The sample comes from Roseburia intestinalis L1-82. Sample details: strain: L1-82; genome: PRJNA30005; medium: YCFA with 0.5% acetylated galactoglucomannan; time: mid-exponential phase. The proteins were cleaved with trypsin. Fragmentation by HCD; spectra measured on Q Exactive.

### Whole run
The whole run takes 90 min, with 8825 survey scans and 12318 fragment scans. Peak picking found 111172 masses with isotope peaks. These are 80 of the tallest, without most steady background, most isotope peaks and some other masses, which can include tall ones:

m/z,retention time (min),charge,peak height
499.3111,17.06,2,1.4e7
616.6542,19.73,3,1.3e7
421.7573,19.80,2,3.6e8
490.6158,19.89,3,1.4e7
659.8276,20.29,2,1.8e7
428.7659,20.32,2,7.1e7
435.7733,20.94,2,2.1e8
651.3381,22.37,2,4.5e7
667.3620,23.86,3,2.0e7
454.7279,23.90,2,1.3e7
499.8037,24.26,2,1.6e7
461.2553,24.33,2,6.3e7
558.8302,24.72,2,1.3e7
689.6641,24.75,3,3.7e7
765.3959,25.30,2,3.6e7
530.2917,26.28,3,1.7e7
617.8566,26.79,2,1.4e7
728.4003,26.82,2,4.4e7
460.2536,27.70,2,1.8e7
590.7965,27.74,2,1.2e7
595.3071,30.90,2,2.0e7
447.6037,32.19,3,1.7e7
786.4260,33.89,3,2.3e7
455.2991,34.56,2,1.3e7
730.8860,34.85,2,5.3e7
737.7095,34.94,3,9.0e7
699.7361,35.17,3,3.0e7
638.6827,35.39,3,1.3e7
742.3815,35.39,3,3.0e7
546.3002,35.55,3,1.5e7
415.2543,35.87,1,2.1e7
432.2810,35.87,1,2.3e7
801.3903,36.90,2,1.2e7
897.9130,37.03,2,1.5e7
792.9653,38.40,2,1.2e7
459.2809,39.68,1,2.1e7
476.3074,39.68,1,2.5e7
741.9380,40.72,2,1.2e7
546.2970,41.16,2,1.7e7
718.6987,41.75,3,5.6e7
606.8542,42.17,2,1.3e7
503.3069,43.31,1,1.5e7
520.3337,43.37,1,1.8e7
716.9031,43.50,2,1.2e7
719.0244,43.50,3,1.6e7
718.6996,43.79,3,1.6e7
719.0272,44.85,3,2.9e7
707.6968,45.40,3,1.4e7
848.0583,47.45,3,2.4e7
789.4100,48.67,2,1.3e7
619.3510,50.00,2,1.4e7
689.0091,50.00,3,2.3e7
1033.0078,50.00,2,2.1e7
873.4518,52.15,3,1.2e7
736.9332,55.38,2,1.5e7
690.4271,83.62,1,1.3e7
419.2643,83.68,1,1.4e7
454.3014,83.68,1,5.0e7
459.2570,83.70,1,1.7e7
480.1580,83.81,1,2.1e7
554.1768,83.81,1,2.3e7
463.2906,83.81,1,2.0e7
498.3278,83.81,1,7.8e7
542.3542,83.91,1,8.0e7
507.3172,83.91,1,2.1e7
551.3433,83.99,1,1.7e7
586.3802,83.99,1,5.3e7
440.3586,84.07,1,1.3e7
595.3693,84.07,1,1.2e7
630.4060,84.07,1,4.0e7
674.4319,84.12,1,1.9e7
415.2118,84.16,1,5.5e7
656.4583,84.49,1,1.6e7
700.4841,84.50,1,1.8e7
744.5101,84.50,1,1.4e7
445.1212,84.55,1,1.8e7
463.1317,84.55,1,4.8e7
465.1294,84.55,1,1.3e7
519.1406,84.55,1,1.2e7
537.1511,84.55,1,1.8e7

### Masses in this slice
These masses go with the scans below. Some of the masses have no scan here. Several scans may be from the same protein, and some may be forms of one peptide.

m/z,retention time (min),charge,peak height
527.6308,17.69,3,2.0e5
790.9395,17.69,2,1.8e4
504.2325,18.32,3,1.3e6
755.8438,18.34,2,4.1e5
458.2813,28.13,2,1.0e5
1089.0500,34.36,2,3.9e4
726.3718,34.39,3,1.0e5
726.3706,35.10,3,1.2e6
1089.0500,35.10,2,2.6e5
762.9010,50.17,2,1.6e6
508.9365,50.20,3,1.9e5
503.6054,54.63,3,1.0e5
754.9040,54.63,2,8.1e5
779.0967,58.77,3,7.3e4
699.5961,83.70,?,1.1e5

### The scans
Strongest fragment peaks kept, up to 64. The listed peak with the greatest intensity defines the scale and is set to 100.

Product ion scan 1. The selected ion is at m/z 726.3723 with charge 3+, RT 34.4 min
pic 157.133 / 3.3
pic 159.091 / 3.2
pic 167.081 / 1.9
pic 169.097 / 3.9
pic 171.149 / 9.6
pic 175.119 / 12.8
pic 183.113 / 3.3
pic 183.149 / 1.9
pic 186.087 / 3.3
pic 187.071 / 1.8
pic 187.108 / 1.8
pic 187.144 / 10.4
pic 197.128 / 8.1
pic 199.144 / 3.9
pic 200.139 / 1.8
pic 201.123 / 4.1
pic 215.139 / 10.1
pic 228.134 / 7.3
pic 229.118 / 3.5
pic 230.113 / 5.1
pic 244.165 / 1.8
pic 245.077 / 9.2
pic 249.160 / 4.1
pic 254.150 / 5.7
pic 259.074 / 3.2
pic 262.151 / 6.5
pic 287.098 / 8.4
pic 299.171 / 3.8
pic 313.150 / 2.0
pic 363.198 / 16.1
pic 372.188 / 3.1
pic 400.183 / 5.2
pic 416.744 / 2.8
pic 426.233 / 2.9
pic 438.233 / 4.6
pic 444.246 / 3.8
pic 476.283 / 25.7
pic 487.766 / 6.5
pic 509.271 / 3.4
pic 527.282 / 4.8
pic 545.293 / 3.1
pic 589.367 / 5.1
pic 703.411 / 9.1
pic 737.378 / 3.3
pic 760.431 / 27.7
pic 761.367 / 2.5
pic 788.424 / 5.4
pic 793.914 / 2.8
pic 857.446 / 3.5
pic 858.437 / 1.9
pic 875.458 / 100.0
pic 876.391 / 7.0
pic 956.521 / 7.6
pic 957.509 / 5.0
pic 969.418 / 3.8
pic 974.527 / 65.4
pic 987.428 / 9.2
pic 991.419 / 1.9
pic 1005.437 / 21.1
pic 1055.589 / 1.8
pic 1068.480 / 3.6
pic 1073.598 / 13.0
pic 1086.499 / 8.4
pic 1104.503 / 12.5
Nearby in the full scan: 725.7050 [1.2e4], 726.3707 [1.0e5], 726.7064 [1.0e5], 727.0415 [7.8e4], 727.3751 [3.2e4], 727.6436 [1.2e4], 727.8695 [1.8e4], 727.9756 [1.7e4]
Peak assignments:
y1: 175.12
y2: 262.15
y3: 363.20
y4: 476.28
y5: 589.37
y6: 703.41
y7: 760.43
y8: 875.46
y8 2+: 438.23
y9: 974.53
y9 2+: 487.77
y10: 1073.60
b2: 215.14
b5: 444.25
b6: 545.29
b8: 761.37
b9: 876.39
b10: 1005.44
b11: 1104.50
y8-H2O: 857.45
y8-NH3: 858.44
y9-H2O: 956.52
y9-NH3: 957.51
y10-H2O: 1055.59
b2-H2O: 197.13
b3-H2O: 254.15
b5-H2O: 426.23
b6-H2O: 527.28
b10-H2O: 987.43
b11-H2O: 1086.50
a2: 187.14
a3: 244.17
internal VV-CO: 171.15
internal VV: 199.14
internal NI-CO: 200.14
internal EV-CO: 201.12
internal NI: 228.13
internal EV: 229.12
internal TGA: 230.11
internal ED: 245.08
internal DGN: 287.10
internal DGNI: 400.18
Peptide call: LTGATTSEDEVVVDGNIITSR - almost certain
From: DJ-1 family protein (inhA, C7G7B3)

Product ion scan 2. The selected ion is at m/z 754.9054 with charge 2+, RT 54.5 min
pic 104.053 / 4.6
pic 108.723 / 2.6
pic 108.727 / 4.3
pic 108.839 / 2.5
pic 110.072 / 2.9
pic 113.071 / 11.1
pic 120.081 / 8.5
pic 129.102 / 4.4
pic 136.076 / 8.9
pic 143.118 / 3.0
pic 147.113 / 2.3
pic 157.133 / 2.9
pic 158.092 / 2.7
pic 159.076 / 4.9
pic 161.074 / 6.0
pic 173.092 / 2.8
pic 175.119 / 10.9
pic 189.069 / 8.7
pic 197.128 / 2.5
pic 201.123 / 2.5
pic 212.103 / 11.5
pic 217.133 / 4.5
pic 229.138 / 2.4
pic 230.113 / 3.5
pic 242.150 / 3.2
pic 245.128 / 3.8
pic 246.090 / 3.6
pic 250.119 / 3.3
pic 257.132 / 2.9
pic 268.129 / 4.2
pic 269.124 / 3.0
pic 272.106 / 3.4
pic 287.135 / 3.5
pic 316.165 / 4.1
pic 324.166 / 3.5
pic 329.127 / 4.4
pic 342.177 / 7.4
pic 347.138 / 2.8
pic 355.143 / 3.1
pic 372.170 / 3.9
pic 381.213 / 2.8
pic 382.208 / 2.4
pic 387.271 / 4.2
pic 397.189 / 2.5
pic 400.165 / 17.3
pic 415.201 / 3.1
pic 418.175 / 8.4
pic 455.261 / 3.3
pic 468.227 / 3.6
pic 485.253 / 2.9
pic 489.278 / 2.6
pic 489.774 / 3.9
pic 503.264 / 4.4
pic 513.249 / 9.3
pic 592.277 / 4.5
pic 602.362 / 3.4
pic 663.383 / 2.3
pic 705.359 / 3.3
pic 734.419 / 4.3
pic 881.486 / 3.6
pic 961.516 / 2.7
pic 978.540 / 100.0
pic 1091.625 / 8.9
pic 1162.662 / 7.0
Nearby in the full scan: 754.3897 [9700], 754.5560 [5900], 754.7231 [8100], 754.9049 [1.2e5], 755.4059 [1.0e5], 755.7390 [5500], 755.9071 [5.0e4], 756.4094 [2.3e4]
Peak assignments:
y1: 175.12
y3: 387.27
y5: 663.38
y6: 734.42
y7: 881.49
y8: 978.54
y8 2+: 489.77
y9: 1091.63
y10: 1162.66
b2: 189.07
b3: 246.09
b4: 347.14
b5: 418.18
y1-NH3: 158.09
y8-NH3: 961.52
b4-H2O: 329.13
b5-H2O: 400.17
b6-H2O: 513.25
a2: 161.07
internal GT: 159.08
internal TA: 173.09
internal GTA-H2O: 212.10
internal PF-CO: 217.13
internal GTA: 230.11
internal PF: 245.13
internal PFA: 316.17
internal PFAFE: 592.28
internal PFAFEI: 705.36
immonium M: 104.05
immonium F: 120.08
Peptide call: GMGTAIPFAFEIVR - almost certain
From: DJ-1 family protein (inhA, C7G7B3)

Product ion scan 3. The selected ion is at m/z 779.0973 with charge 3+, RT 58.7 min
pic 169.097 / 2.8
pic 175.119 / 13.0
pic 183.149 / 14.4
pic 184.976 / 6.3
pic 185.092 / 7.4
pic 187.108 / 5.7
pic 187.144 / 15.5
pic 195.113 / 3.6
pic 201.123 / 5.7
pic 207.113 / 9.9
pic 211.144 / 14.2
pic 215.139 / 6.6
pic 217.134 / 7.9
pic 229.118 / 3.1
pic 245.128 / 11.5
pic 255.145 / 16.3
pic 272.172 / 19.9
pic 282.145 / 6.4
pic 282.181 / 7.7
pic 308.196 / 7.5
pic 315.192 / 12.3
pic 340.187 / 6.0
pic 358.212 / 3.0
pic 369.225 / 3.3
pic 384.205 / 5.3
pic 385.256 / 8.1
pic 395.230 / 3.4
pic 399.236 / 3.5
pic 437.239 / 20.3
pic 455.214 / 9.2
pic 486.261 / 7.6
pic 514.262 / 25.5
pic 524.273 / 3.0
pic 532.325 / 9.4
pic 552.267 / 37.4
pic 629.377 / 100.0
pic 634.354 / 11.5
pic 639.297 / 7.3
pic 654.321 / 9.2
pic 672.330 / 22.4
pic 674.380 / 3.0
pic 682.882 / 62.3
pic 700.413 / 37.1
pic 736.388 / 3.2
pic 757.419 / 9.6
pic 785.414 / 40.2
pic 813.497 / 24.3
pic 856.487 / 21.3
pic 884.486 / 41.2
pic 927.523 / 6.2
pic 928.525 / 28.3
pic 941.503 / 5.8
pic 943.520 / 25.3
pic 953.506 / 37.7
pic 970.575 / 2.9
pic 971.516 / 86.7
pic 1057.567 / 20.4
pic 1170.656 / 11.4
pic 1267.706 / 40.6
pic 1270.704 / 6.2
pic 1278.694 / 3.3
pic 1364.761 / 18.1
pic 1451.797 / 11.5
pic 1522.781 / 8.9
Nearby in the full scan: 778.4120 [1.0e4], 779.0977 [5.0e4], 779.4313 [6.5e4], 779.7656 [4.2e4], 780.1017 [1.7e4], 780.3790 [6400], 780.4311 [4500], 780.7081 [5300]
Peak assignments:
y1: 175.12
y2: 272.17
y3: 385.26
y4: 532.33
y5: 629.38
y5 2+: 315.19
y6: 700.41
y7: 813.50
y8: 928.53
y9: 1057.57
y10: 1170.66
y11: 1267.71
y11 2+: 634.35
y12: 1364.76
y12 2+: 682.88
y13: 1451.80
b3: 399.24
b4: 514.26
b6: 672.33
b7: 785.41
b8: 884.49
b9: 971.52
b9 2+: 486.26
b12: 1278.69
b14: 1522.78
y2-NH3: 255.15
b6-H2O: 654.32
b7-H2O 2+: 384.21
b9-H2O: 953.51
a7: 757.42
a8: 856.49
a9: 943.52
internal AP: 169.10
internal PL-CO: 183.15
internal SP: 185.09
internal VS: 187.11
internal TL-CO: 187.14
internal PP: 195.11
internal DL-CO: 201.12
internal PL: 211.14
internal TL: 215.14
internal PF-CO: 217.13
internal DL: 229.12
internal PF: 245.13
internal SPP: 282.15
internal LAP: 282.18
internal PPL: 308.20
internal PLE: 340.19
internal PFL: 358.21
internal SPPL: 395.23
internal PPLE: 437.24
internal PLED: 455.21
internal PPLED: 552.27
Peptide call: RLEDGTLVSPPLEDLAPFLPR - almost certain
From: Acetolactate synthase isozyme 2 large subunit (ilvG_1, C7G9D7)

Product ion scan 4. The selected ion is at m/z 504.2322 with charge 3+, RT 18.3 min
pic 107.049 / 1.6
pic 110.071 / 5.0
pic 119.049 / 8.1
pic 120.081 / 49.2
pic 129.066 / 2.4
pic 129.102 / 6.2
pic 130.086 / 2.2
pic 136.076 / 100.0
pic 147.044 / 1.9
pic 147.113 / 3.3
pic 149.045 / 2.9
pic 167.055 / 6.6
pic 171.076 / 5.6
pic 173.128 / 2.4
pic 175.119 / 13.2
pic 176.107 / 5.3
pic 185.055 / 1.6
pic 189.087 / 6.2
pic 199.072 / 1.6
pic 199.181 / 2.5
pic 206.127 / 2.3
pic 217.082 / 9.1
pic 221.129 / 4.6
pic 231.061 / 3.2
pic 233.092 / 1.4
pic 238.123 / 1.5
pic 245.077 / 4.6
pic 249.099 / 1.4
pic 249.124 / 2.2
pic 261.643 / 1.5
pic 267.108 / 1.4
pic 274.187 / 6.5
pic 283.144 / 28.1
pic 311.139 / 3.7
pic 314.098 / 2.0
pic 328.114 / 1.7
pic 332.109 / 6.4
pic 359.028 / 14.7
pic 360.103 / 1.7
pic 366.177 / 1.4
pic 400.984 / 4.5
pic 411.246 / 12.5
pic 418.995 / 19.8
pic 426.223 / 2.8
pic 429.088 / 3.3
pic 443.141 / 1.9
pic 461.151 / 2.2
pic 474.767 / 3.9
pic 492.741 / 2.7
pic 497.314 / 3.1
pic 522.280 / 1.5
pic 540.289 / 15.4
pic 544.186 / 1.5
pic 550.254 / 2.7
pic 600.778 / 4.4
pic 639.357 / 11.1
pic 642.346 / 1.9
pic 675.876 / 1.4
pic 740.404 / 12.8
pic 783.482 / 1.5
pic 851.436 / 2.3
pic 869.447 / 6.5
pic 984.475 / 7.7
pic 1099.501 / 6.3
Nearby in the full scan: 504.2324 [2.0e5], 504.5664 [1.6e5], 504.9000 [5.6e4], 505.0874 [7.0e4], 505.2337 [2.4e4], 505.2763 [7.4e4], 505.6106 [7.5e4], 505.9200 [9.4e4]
Peak assignments:
y1: 175.12
y2: 274.19
y3: 411.25
y3 2+: 206.13
y4: 540.29
y5: 639.36
y6: 740.40
y7: 869.45
y8: 984.48
y8 2+: 492.74
y9: 1099.50
y9 2+: 550.25
y10 2+: 600.78
b2: 311.14
y4-H2O: 522.28
y4-H2O 2+: 261.64
y7-H2O: 851.44
y7-H2O 2+: 426.22
a2: 283.14
internal TD-CO: 189.09
internal TD-H2O: 199.07
internal TD: 217.08
internal FT-CO: 221.13
internal DD: 231.06
internal DE: 245.08
internal EH-H2O: 249.10
internal FT: 249.12
internal EH: 267.11
internal TDD-H2O: 314.10
internal TDD: 332.11
internal DDE: 360.10
internal VEH: 366.18
internal TDDE: 461.15
immonium H: 110.07
immonium F: 120.08
immonium Y: 136.08
Peptide call: YFTDDETVEHVR - almost certain
From: DJ-1 family protein (inhA, C7G7B3)

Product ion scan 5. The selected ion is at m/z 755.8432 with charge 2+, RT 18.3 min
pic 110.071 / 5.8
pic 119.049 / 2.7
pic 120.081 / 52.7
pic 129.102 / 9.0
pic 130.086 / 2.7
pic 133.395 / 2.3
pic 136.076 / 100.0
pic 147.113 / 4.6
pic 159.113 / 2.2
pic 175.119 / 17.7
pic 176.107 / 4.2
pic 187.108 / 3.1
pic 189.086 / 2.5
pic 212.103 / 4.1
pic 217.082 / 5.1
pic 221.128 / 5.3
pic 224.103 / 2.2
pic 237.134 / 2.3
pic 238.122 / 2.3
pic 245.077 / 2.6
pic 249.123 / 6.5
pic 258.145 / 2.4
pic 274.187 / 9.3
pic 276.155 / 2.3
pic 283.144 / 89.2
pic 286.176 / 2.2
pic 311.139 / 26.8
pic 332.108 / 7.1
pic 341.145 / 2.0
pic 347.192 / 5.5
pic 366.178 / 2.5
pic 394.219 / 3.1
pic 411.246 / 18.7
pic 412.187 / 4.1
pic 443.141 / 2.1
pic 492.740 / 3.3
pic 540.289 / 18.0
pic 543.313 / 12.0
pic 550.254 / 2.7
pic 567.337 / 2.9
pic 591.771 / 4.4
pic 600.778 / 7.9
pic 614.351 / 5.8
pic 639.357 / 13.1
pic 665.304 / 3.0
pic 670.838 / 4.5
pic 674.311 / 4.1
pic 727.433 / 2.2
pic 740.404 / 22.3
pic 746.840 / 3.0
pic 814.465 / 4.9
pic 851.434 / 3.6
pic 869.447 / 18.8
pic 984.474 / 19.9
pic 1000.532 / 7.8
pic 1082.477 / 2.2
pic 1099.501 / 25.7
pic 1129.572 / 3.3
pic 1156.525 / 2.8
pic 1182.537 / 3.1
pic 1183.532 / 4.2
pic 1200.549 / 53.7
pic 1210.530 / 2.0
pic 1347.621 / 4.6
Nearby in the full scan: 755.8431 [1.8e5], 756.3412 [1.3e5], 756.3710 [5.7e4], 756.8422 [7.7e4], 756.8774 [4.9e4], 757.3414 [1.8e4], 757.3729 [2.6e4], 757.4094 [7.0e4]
Same neutral mass as scan 4, in a different charge state and at about the same time. Shared peaks include scan 4's y5, y6, y7, y8, y8 2+, y9, y9 2+ and y10 2+.
Peak assignments:
y1: 175.12
y2: 274.19
y3: 411.25
y4: 540.29
y5: 639.36
y6: 740.40
y7: 869.45
y8: 984.47
y8 2+: 492.74
y9: 1099.50
y9 2+: 550.25
y10: 1200.55
y10 2+: 600.78
y11: 1347.62
y11 2+: 674.31
b2: 311.14
b3: 412.19
y3-NH3: 394.22
y7-H2O: 851.43
y9-NH3: 1082.48
y10-H2O: 1182.54
y10-NH3: 1183.53
y10-H2O 2+: 591.77
y11-H2O 2+: 665.30
a2: 283.14
prec-H2O 2+: 746.84
internal TD-CO: 189.09
internal TD: 217.08
internal FT-CO: 221.13
internal HV: 237.13
internal DE: 245.08
internal FT: 249.12
internal TDD: 332.11
internal VEH: 366.18
immonium H: 110.07
immonium F: 120.08
immonium Y: 136.08
Peptide call: YFTDDETVEHVR - almost certain
From: DJ-1 family protein (inhA, C7G7B3)
Looks chimeric with: NGPNEGESLAPVAEK, charge 2, m/z 756.37; its peaks: y1 147.11, y2 276.16, y3 347.19, y5 543.31, y6 614.35, y7 727.43, y8 814.47, y10 1000.53, y11 1129.57

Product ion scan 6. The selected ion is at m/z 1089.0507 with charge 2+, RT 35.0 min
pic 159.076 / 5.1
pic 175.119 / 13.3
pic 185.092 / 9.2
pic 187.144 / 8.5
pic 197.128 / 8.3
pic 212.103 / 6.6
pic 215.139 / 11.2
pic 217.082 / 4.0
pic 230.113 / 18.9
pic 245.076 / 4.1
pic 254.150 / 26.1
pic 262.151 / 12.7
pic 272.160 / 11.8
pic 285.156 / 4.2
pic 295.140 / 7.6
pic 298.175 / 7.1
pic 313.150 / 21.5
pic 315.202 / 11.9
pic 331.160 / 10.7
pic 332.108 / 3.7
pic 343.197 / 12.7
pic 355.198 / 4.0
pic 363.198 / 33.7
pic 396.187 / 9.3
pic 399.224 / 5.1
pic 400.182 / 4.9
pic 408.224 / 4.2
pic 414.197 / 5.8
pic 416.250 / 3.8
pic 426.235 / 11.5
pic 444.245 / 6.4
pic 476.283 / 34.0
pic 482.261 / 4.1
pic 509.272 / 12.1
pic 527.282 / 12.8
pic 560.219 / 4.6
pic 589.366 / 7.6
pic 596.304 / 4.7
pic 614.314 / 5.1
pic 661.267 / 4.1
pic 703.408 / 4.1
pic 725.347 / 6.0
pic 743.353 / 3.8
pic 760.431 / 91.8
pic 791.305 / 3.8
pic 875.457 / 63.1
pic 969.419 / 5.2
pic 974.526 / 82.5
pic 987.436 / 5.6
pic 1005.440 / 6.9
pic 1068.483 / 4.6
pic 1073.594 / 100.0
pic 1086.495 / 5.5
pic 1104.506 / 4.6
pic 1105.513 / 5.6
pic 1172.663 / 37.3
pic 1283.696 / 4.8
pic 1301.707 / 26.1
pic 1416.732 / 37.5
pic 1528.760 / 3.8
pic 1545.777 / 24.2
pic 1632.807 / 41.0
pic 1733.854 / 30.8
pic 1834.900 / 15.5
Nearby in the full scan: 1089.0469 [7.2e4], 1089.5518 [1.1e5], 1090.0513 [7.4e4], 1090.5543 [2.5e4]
The same neutral mass as scan 1, in a different charge state. Recurring here: that scan's y3, y4, y5, y6, y7, y8, y9 and y10.
Peak assignments:
y1: 175.12
y2: 262.15
y3: 363.20
y4: 476.28
y5: 589.37
y6: 703.41
y7: 760.43
y8: 875.46
y9: 974.53
y10: 1073.59
y11: 1172.66
y12: 1301.71
y13: 1416.73
y14: 1545.78
y15: 1632.81
y16: 1733.85
y17: 1834.90
b2: 215.14
b3: 272.16
b4: 343.20
b5: 444.25
b10: 1005.44
b11: 1104.51
y12-H2O: 1283.70
y14-NH3: 1528.76
b2-H2O: 197.13
b3-H2O: 254.15
b5-H2O: 426.24
b6-H2O: 527.28
b7-H2O: 614.31
b8-H2O: 743.35
b11-H2O: 1086.50
a2: 187.14
a4: 315.20
a5: 416.25
internal TG: 159.08
internal TGA-H2O: 212.10
internal SE: 217.08
internal TGA: 230.11
internal ED: 245.08
internal GNI: 285.16
internal TGAT: 331.16
internal SED: 332.11
internal DGNI: 400.18
b11 iso1: 1105.51
Peptide call: LTGATTSEDEVVVDGNIITSR - almost certain
From: DJ-1 family protein (inhA, C7G7B3)

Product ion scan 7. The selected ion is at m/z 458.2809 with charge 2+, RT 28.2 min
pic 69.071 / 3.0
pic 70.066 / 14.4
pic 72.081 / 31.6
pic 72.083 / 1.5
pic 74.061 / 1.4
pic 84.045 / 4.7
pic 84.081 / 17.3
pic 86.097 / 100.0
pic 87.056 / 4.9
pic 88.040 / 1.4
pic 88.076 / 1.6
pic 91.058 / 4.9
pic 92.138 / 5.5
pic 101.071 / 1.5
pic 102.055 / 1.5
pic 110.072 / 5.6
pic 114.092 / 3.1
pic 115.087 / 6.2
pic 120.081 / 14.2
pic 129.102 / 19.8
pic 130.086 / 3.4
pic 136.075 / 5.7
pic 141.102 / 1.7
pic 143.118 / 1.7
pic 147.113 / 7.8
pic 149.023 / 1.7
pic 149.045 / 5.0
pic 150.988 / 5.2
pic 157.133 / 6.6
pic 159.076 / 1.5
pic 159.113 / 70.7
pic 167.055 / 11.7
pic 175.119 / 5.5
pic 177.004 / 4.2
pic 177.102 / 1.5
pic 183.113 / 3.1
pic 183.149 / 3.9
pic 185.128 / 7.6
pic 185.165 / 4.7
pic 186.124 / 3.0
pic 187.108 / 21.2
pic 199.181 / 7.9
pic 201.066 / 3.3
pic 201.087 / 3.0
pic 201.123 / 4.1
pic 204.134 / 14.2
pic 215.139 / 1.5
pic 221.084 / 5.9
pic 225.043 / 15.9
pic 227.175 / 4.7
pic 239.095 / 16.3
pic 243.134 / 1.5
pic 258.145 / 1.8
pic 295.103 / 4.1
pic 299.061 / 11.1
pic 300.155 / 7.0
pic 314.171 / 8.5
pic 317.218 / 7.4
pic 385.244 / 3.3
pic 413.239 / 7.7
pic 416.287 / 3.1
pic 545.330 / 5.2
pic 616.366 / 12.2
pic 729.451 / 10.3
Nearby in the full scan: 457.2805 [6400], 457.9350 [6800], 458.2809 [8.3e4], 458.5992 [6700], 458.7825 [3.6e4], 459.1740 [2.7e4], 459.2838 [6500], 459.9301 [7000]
Peak assignments:
y1: 147.11
y2: 204.13
y3: 317.22
y4: 416.29
y5: 545.33
y6: 616.37
y7: 729.45
b2: 187.11
y1-H2O: 129.10
y1-NH3: 130.09
y2-H2O: 186.12
a2: 159.11
internal IA-CO: 157.13
internal IA: 185.13
internal AE: 201.09
internal AEV: 300.16
internal IAE: 314.17
internal VIAE: 413.24
immonium V: 72.08
immonium E-H2O: 84.05
immonium K-NH3: 84.08
immonium L/I: 86.10
immonium E: 102.06
Peptide call: SVIAEVIGK - almost certain
From: Acetolactate synthase isozyme 2 large subunit (ilvG_1, C7G9D7)

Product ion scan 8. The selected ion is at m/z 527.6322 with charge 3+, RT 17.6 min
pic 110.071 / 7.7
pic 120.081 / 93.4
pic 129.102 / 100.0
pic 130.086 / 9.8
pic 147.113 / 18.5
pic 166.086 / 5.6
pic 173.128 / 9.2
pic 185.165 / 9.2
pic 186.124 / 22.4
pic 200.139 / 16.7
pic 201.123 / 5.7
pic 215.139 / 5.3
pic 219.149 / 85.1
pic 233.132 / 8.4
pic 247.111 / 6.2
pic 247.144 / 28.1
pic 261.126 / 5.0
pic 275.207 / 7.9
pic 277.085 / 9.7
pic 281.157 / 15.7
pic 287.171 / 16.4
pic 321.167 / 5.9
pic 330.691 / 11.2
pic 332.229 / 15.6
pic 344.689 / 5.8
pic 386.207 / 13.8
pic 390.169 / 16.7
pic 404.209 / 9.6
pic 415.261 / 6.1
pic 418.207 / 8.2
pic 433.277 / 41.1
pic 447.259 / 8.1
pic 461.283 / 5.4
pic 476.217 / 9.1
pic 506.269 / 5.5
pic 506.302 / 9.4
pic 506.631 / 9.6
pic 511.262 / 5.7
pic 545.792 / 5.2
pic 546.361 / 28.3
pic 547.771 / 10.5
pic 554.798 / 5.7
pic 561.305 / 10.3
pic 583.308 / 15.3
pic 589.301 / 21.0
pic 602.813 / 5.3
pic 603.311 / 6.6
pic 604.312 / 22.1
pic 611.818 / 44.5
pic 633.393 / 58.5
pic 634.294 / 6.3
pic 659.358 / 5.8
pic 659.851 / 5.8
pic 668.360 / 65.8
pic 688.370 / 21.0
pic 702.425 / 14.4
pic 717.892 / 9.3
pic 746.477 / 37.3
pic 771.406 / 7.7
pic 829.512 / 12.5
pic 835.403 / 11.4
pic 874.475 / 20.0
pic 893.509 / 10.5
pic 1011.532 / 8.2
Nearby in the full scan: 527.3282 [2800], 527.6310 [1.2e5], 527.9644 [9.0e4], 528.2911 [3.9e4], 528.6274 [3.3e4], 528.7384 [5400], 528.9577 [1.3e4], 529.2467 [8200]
Peak assignments:
y1: 147.11
y2: 275.21
y3: 332.23
y4: 433.28
y5: 546.36
y6: 633.39
y7: 746.48
y8: 893.51
y8 2+: 447.26
b2: 200.14
b4: 476.22
b5: 589.30
b6: 688.37
b6 2+: 344.69
b7: 835.40
b7 2+: 418.21
b13 2+: 717.89
y1-H2O: 129.10
y1-NH3: 130.09
y8-CH4SO: 829.51
y8-CH4SO 2+: 415.26
b7-CH4SO: 771.41
a5: 561.31
internal TGK: 287.17
internal M(+15.99)EI: 390.17
Peptide call: AKM(+15.99)EIVM(+15.99)LSITGKK - almost certain
From: DJ-1 family protein (inhA, C7G7B3)

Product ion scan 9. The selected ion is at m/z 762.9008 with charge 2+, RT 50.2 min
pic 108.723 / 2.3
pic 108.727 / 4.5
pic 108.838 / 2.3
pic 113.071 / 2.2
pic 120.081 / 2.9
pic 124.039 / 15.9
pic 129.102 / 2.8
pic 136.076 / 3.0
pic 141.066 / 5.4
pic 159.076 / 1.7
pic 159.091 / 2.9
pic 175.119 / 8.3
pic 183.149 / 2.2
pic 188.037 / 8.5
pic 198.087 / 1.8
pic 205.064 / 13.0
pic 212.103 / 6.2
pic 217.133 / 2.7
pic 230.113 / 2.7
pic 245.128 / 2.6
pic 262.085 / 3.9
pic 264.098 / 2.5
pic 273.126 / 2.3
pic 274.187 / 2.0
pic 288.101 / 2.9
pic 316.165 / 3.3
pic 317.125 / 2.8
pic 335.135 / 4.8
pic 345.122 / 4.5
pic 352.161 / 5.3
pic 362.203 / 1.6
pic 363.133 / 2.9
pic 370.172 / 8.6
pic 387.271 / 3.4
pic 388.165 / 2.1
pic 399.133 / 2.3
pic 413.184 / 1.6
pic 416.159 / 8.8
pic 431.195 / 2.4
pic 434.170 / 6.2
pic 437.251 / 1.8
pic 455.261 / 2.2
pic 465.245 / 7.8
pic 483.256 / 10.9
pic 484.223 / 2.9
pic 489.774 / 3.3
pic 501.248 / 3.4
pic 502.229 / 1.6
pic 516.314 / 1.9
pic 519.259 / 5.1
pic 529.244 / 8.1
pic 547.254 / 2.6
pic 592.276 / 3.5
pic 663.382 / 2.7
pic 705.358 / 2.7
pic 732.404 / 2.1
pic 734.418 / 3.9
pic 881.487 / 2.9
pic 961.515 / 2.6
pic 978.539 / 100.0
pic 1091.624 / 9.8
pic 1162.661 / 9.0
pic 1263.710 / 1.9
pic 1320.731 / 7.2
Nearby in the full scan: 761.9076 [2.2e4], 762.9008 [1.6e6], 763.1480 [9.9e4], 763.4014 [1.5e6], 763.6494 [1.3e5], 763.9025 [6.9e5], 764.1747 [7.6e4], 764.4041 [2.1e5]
Against scan 2, this peptide measures about 15.99 Da heavier. Shared peaks include that scan's y3, y5, y6, y7, y8, y8 2+, y9 and y10. Moved by the same mass: that scan's b2 to 205.06, b3 to 262.09, b4 to 363.13, b5 to 434.17.
Peak assignments:
y1: 175.12
y2: 274.19
y3: 387.27
y4: 516.31
y5: 663.38
y6: 734.42
y7: 881.49
y8: 978.54
y8 2+: 489.77
y9: 1091.62
y10: 1162.66
y11: 1263.71
y12: 1320.73
b2: 205.06
b3: 262.09
b4: 363.13
b5: 434.17
b6: 547.25
y8-NH3: 961.52
b2-CH4SO: 141.07
b3-CH4SO: 198.09
b4-H2O: 345.12
b5-CH4SO: 370.17
b5-H2O: 416.16
b6-CH4SO: 483.26
b6-H2O: 529.24
a6: 519.26
internal GT: 159.08
internal GTA-H2O: 212.10
internal PF-CO: 217.13
internal GTA: 230.11
internal PF: 245.13
internal PFA: 316.17
internal PFAFE: 592.28
internal PFAFEI: 705.36
immonium F: 120.08
Peptide call: GM(+15.99)GTAIPFAFEIVR - almost certain
From: DJ-1 family protein (inhA, C7G7B3)

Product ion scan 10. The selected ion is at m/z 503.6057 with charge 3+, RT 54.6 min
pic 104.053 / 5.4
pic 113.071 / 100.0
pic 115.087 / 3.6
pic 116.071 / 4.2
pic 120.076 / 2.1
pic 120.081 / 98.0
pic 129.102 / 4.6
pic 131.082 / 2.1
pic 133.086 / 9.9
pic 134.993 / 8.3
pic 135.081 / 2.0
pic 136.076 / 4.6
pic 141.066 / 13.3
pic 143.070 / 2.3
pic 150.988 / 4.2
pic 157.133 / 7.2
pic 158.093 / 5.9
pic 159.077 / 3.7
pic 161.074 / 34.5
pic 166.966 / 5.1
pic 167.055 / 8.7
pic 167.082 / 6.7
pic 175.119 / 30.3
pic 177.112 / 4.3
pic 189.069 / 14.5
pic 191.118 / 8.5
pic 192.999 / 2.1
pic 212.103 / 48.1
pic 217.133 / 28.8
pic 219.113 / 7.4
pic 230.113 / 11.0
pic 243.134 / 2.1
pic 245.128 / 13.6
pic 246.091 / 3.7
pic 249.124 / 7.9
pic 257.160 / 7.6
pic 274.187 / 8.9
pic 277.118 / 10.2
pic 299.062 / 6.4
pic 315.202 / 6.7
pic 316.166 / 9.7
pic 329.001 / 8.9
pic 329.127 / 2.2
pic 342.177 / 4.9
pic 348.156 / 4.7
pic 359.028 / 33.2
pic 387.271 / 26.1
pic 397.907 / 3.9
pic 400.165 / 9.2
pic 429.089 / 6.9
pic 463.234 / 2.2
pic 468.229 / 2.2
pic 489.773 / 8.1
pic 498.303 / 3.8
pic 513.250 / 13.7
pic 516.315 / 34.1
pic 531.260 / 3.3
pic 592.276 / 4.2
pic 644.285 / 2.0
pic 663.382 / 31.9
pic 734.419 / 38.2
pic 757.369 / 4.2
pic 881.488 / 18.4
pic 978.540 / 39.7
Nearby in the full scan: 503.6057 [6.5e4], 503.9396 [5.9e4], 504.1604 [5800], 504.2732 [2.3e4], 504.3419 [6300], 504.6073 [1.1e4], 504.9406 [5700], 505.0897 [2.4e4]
Same neutral mass as scan 2, at another charge and at about the same time. Recurring here: that scan's b3, y1, y3, y5, y6, y7, y8 and y8 2+.
Peak assignments:
y1: 175.12
y2: 274.19
y3: 387.27
y4: 516.32
y5: 663.38
y6: 734.42
y7: 881.49
y8: 978.54
y8 2+: 489.77
b2: 189.07
b3: 246.09
b6: 531.26
y1-NH3: 158.09
y2-NH3: 257.16
y4-H2O: 498.30
b4-H2O: 329.13
b5-H2O: 400.17
b6-H2O: 513.25
b8-H2O: 757.37
a2: 161.07
internal GT-CO: 131.08
internal GT-H2O: 141.07
internal GT: 159.08
internal FA-CO: 191.12
internal GTA-H2O: 212.10
internal PF-CO: 217.13
internal FA: 219.11
internal GTA: 230.11
internal EI: 243.13
internal PF: 245.13
internal FE-CO: 249.12
internal FE: 277.12
internal PFA: 316.17
internal AFE: 348.16
internal PFAF: 463.23
internal PFAFE: 592.28
immonium M: 104.05
immonium F: 120.08
Peptide call: GMGTAIPFAFEIVR - almost certain
From: DJ-1 family protein (inhA, C7G7B3)

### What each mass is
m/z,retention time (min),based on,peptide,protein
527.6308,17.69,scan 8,AKM(+15.99)EIVM(+15.99)LSITGKK,inhA
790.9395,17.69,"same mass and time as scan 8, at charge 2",AKM(+15.99)EIVM(+15.99)LSITGKK,inhA
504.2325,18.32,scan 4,YFTDDETVEHVR,inhA
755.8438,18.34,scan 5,YFTDDETVEHVR,inhA
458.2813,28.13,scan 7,SVIAEVIGK,Acetolactate synthase isozyme 2 large subunit (C7G9D7)
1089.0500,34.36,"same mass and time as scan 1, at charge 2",LTGATTSEDEVVVDGNIITSR,inhA
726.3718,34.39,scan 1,LTGATTSEDEVVVDGNIITSR,inhA
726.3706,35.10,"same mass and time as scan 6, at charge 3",LTGATTSEDEVVVDGNIITSR,inhA
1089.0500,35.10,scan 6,LTGATTSEDEVVVDGNIITSR,inhA
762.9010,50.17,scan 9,GM(+15.99)GTAIPFAFEIVR,inhA
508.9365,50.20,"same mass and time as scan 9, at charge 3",GM(+15.99)GTAIPFAFEIVR,inhA
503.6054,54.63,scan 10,GMGTAIPFAFEIVR,inhA
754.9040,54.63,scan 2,GMGTAIPFAFEIVR,inhA
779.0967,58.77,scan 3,RLEDGTLVSPPLEDLAPFLPR,Acetolactate synthase isozyme 2 large subunit (C7G9D7)
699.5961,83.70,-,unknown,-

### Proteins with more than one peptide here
- Scans 1, 2, 4, 5, 6, 8, 9 and 10: 4 peptides of DJ-1 family protein (inhA, C7G7B3). These scans cover residues 27-40 and 130-176 of its 186 residues.
- Scans 3 and 7: 2 peptides of Acetolactate synthase isozyme 2 large subunit (ilvG_1, C7G9D7). These scans cover residues 206-214 and 579-599 of its 613 residues.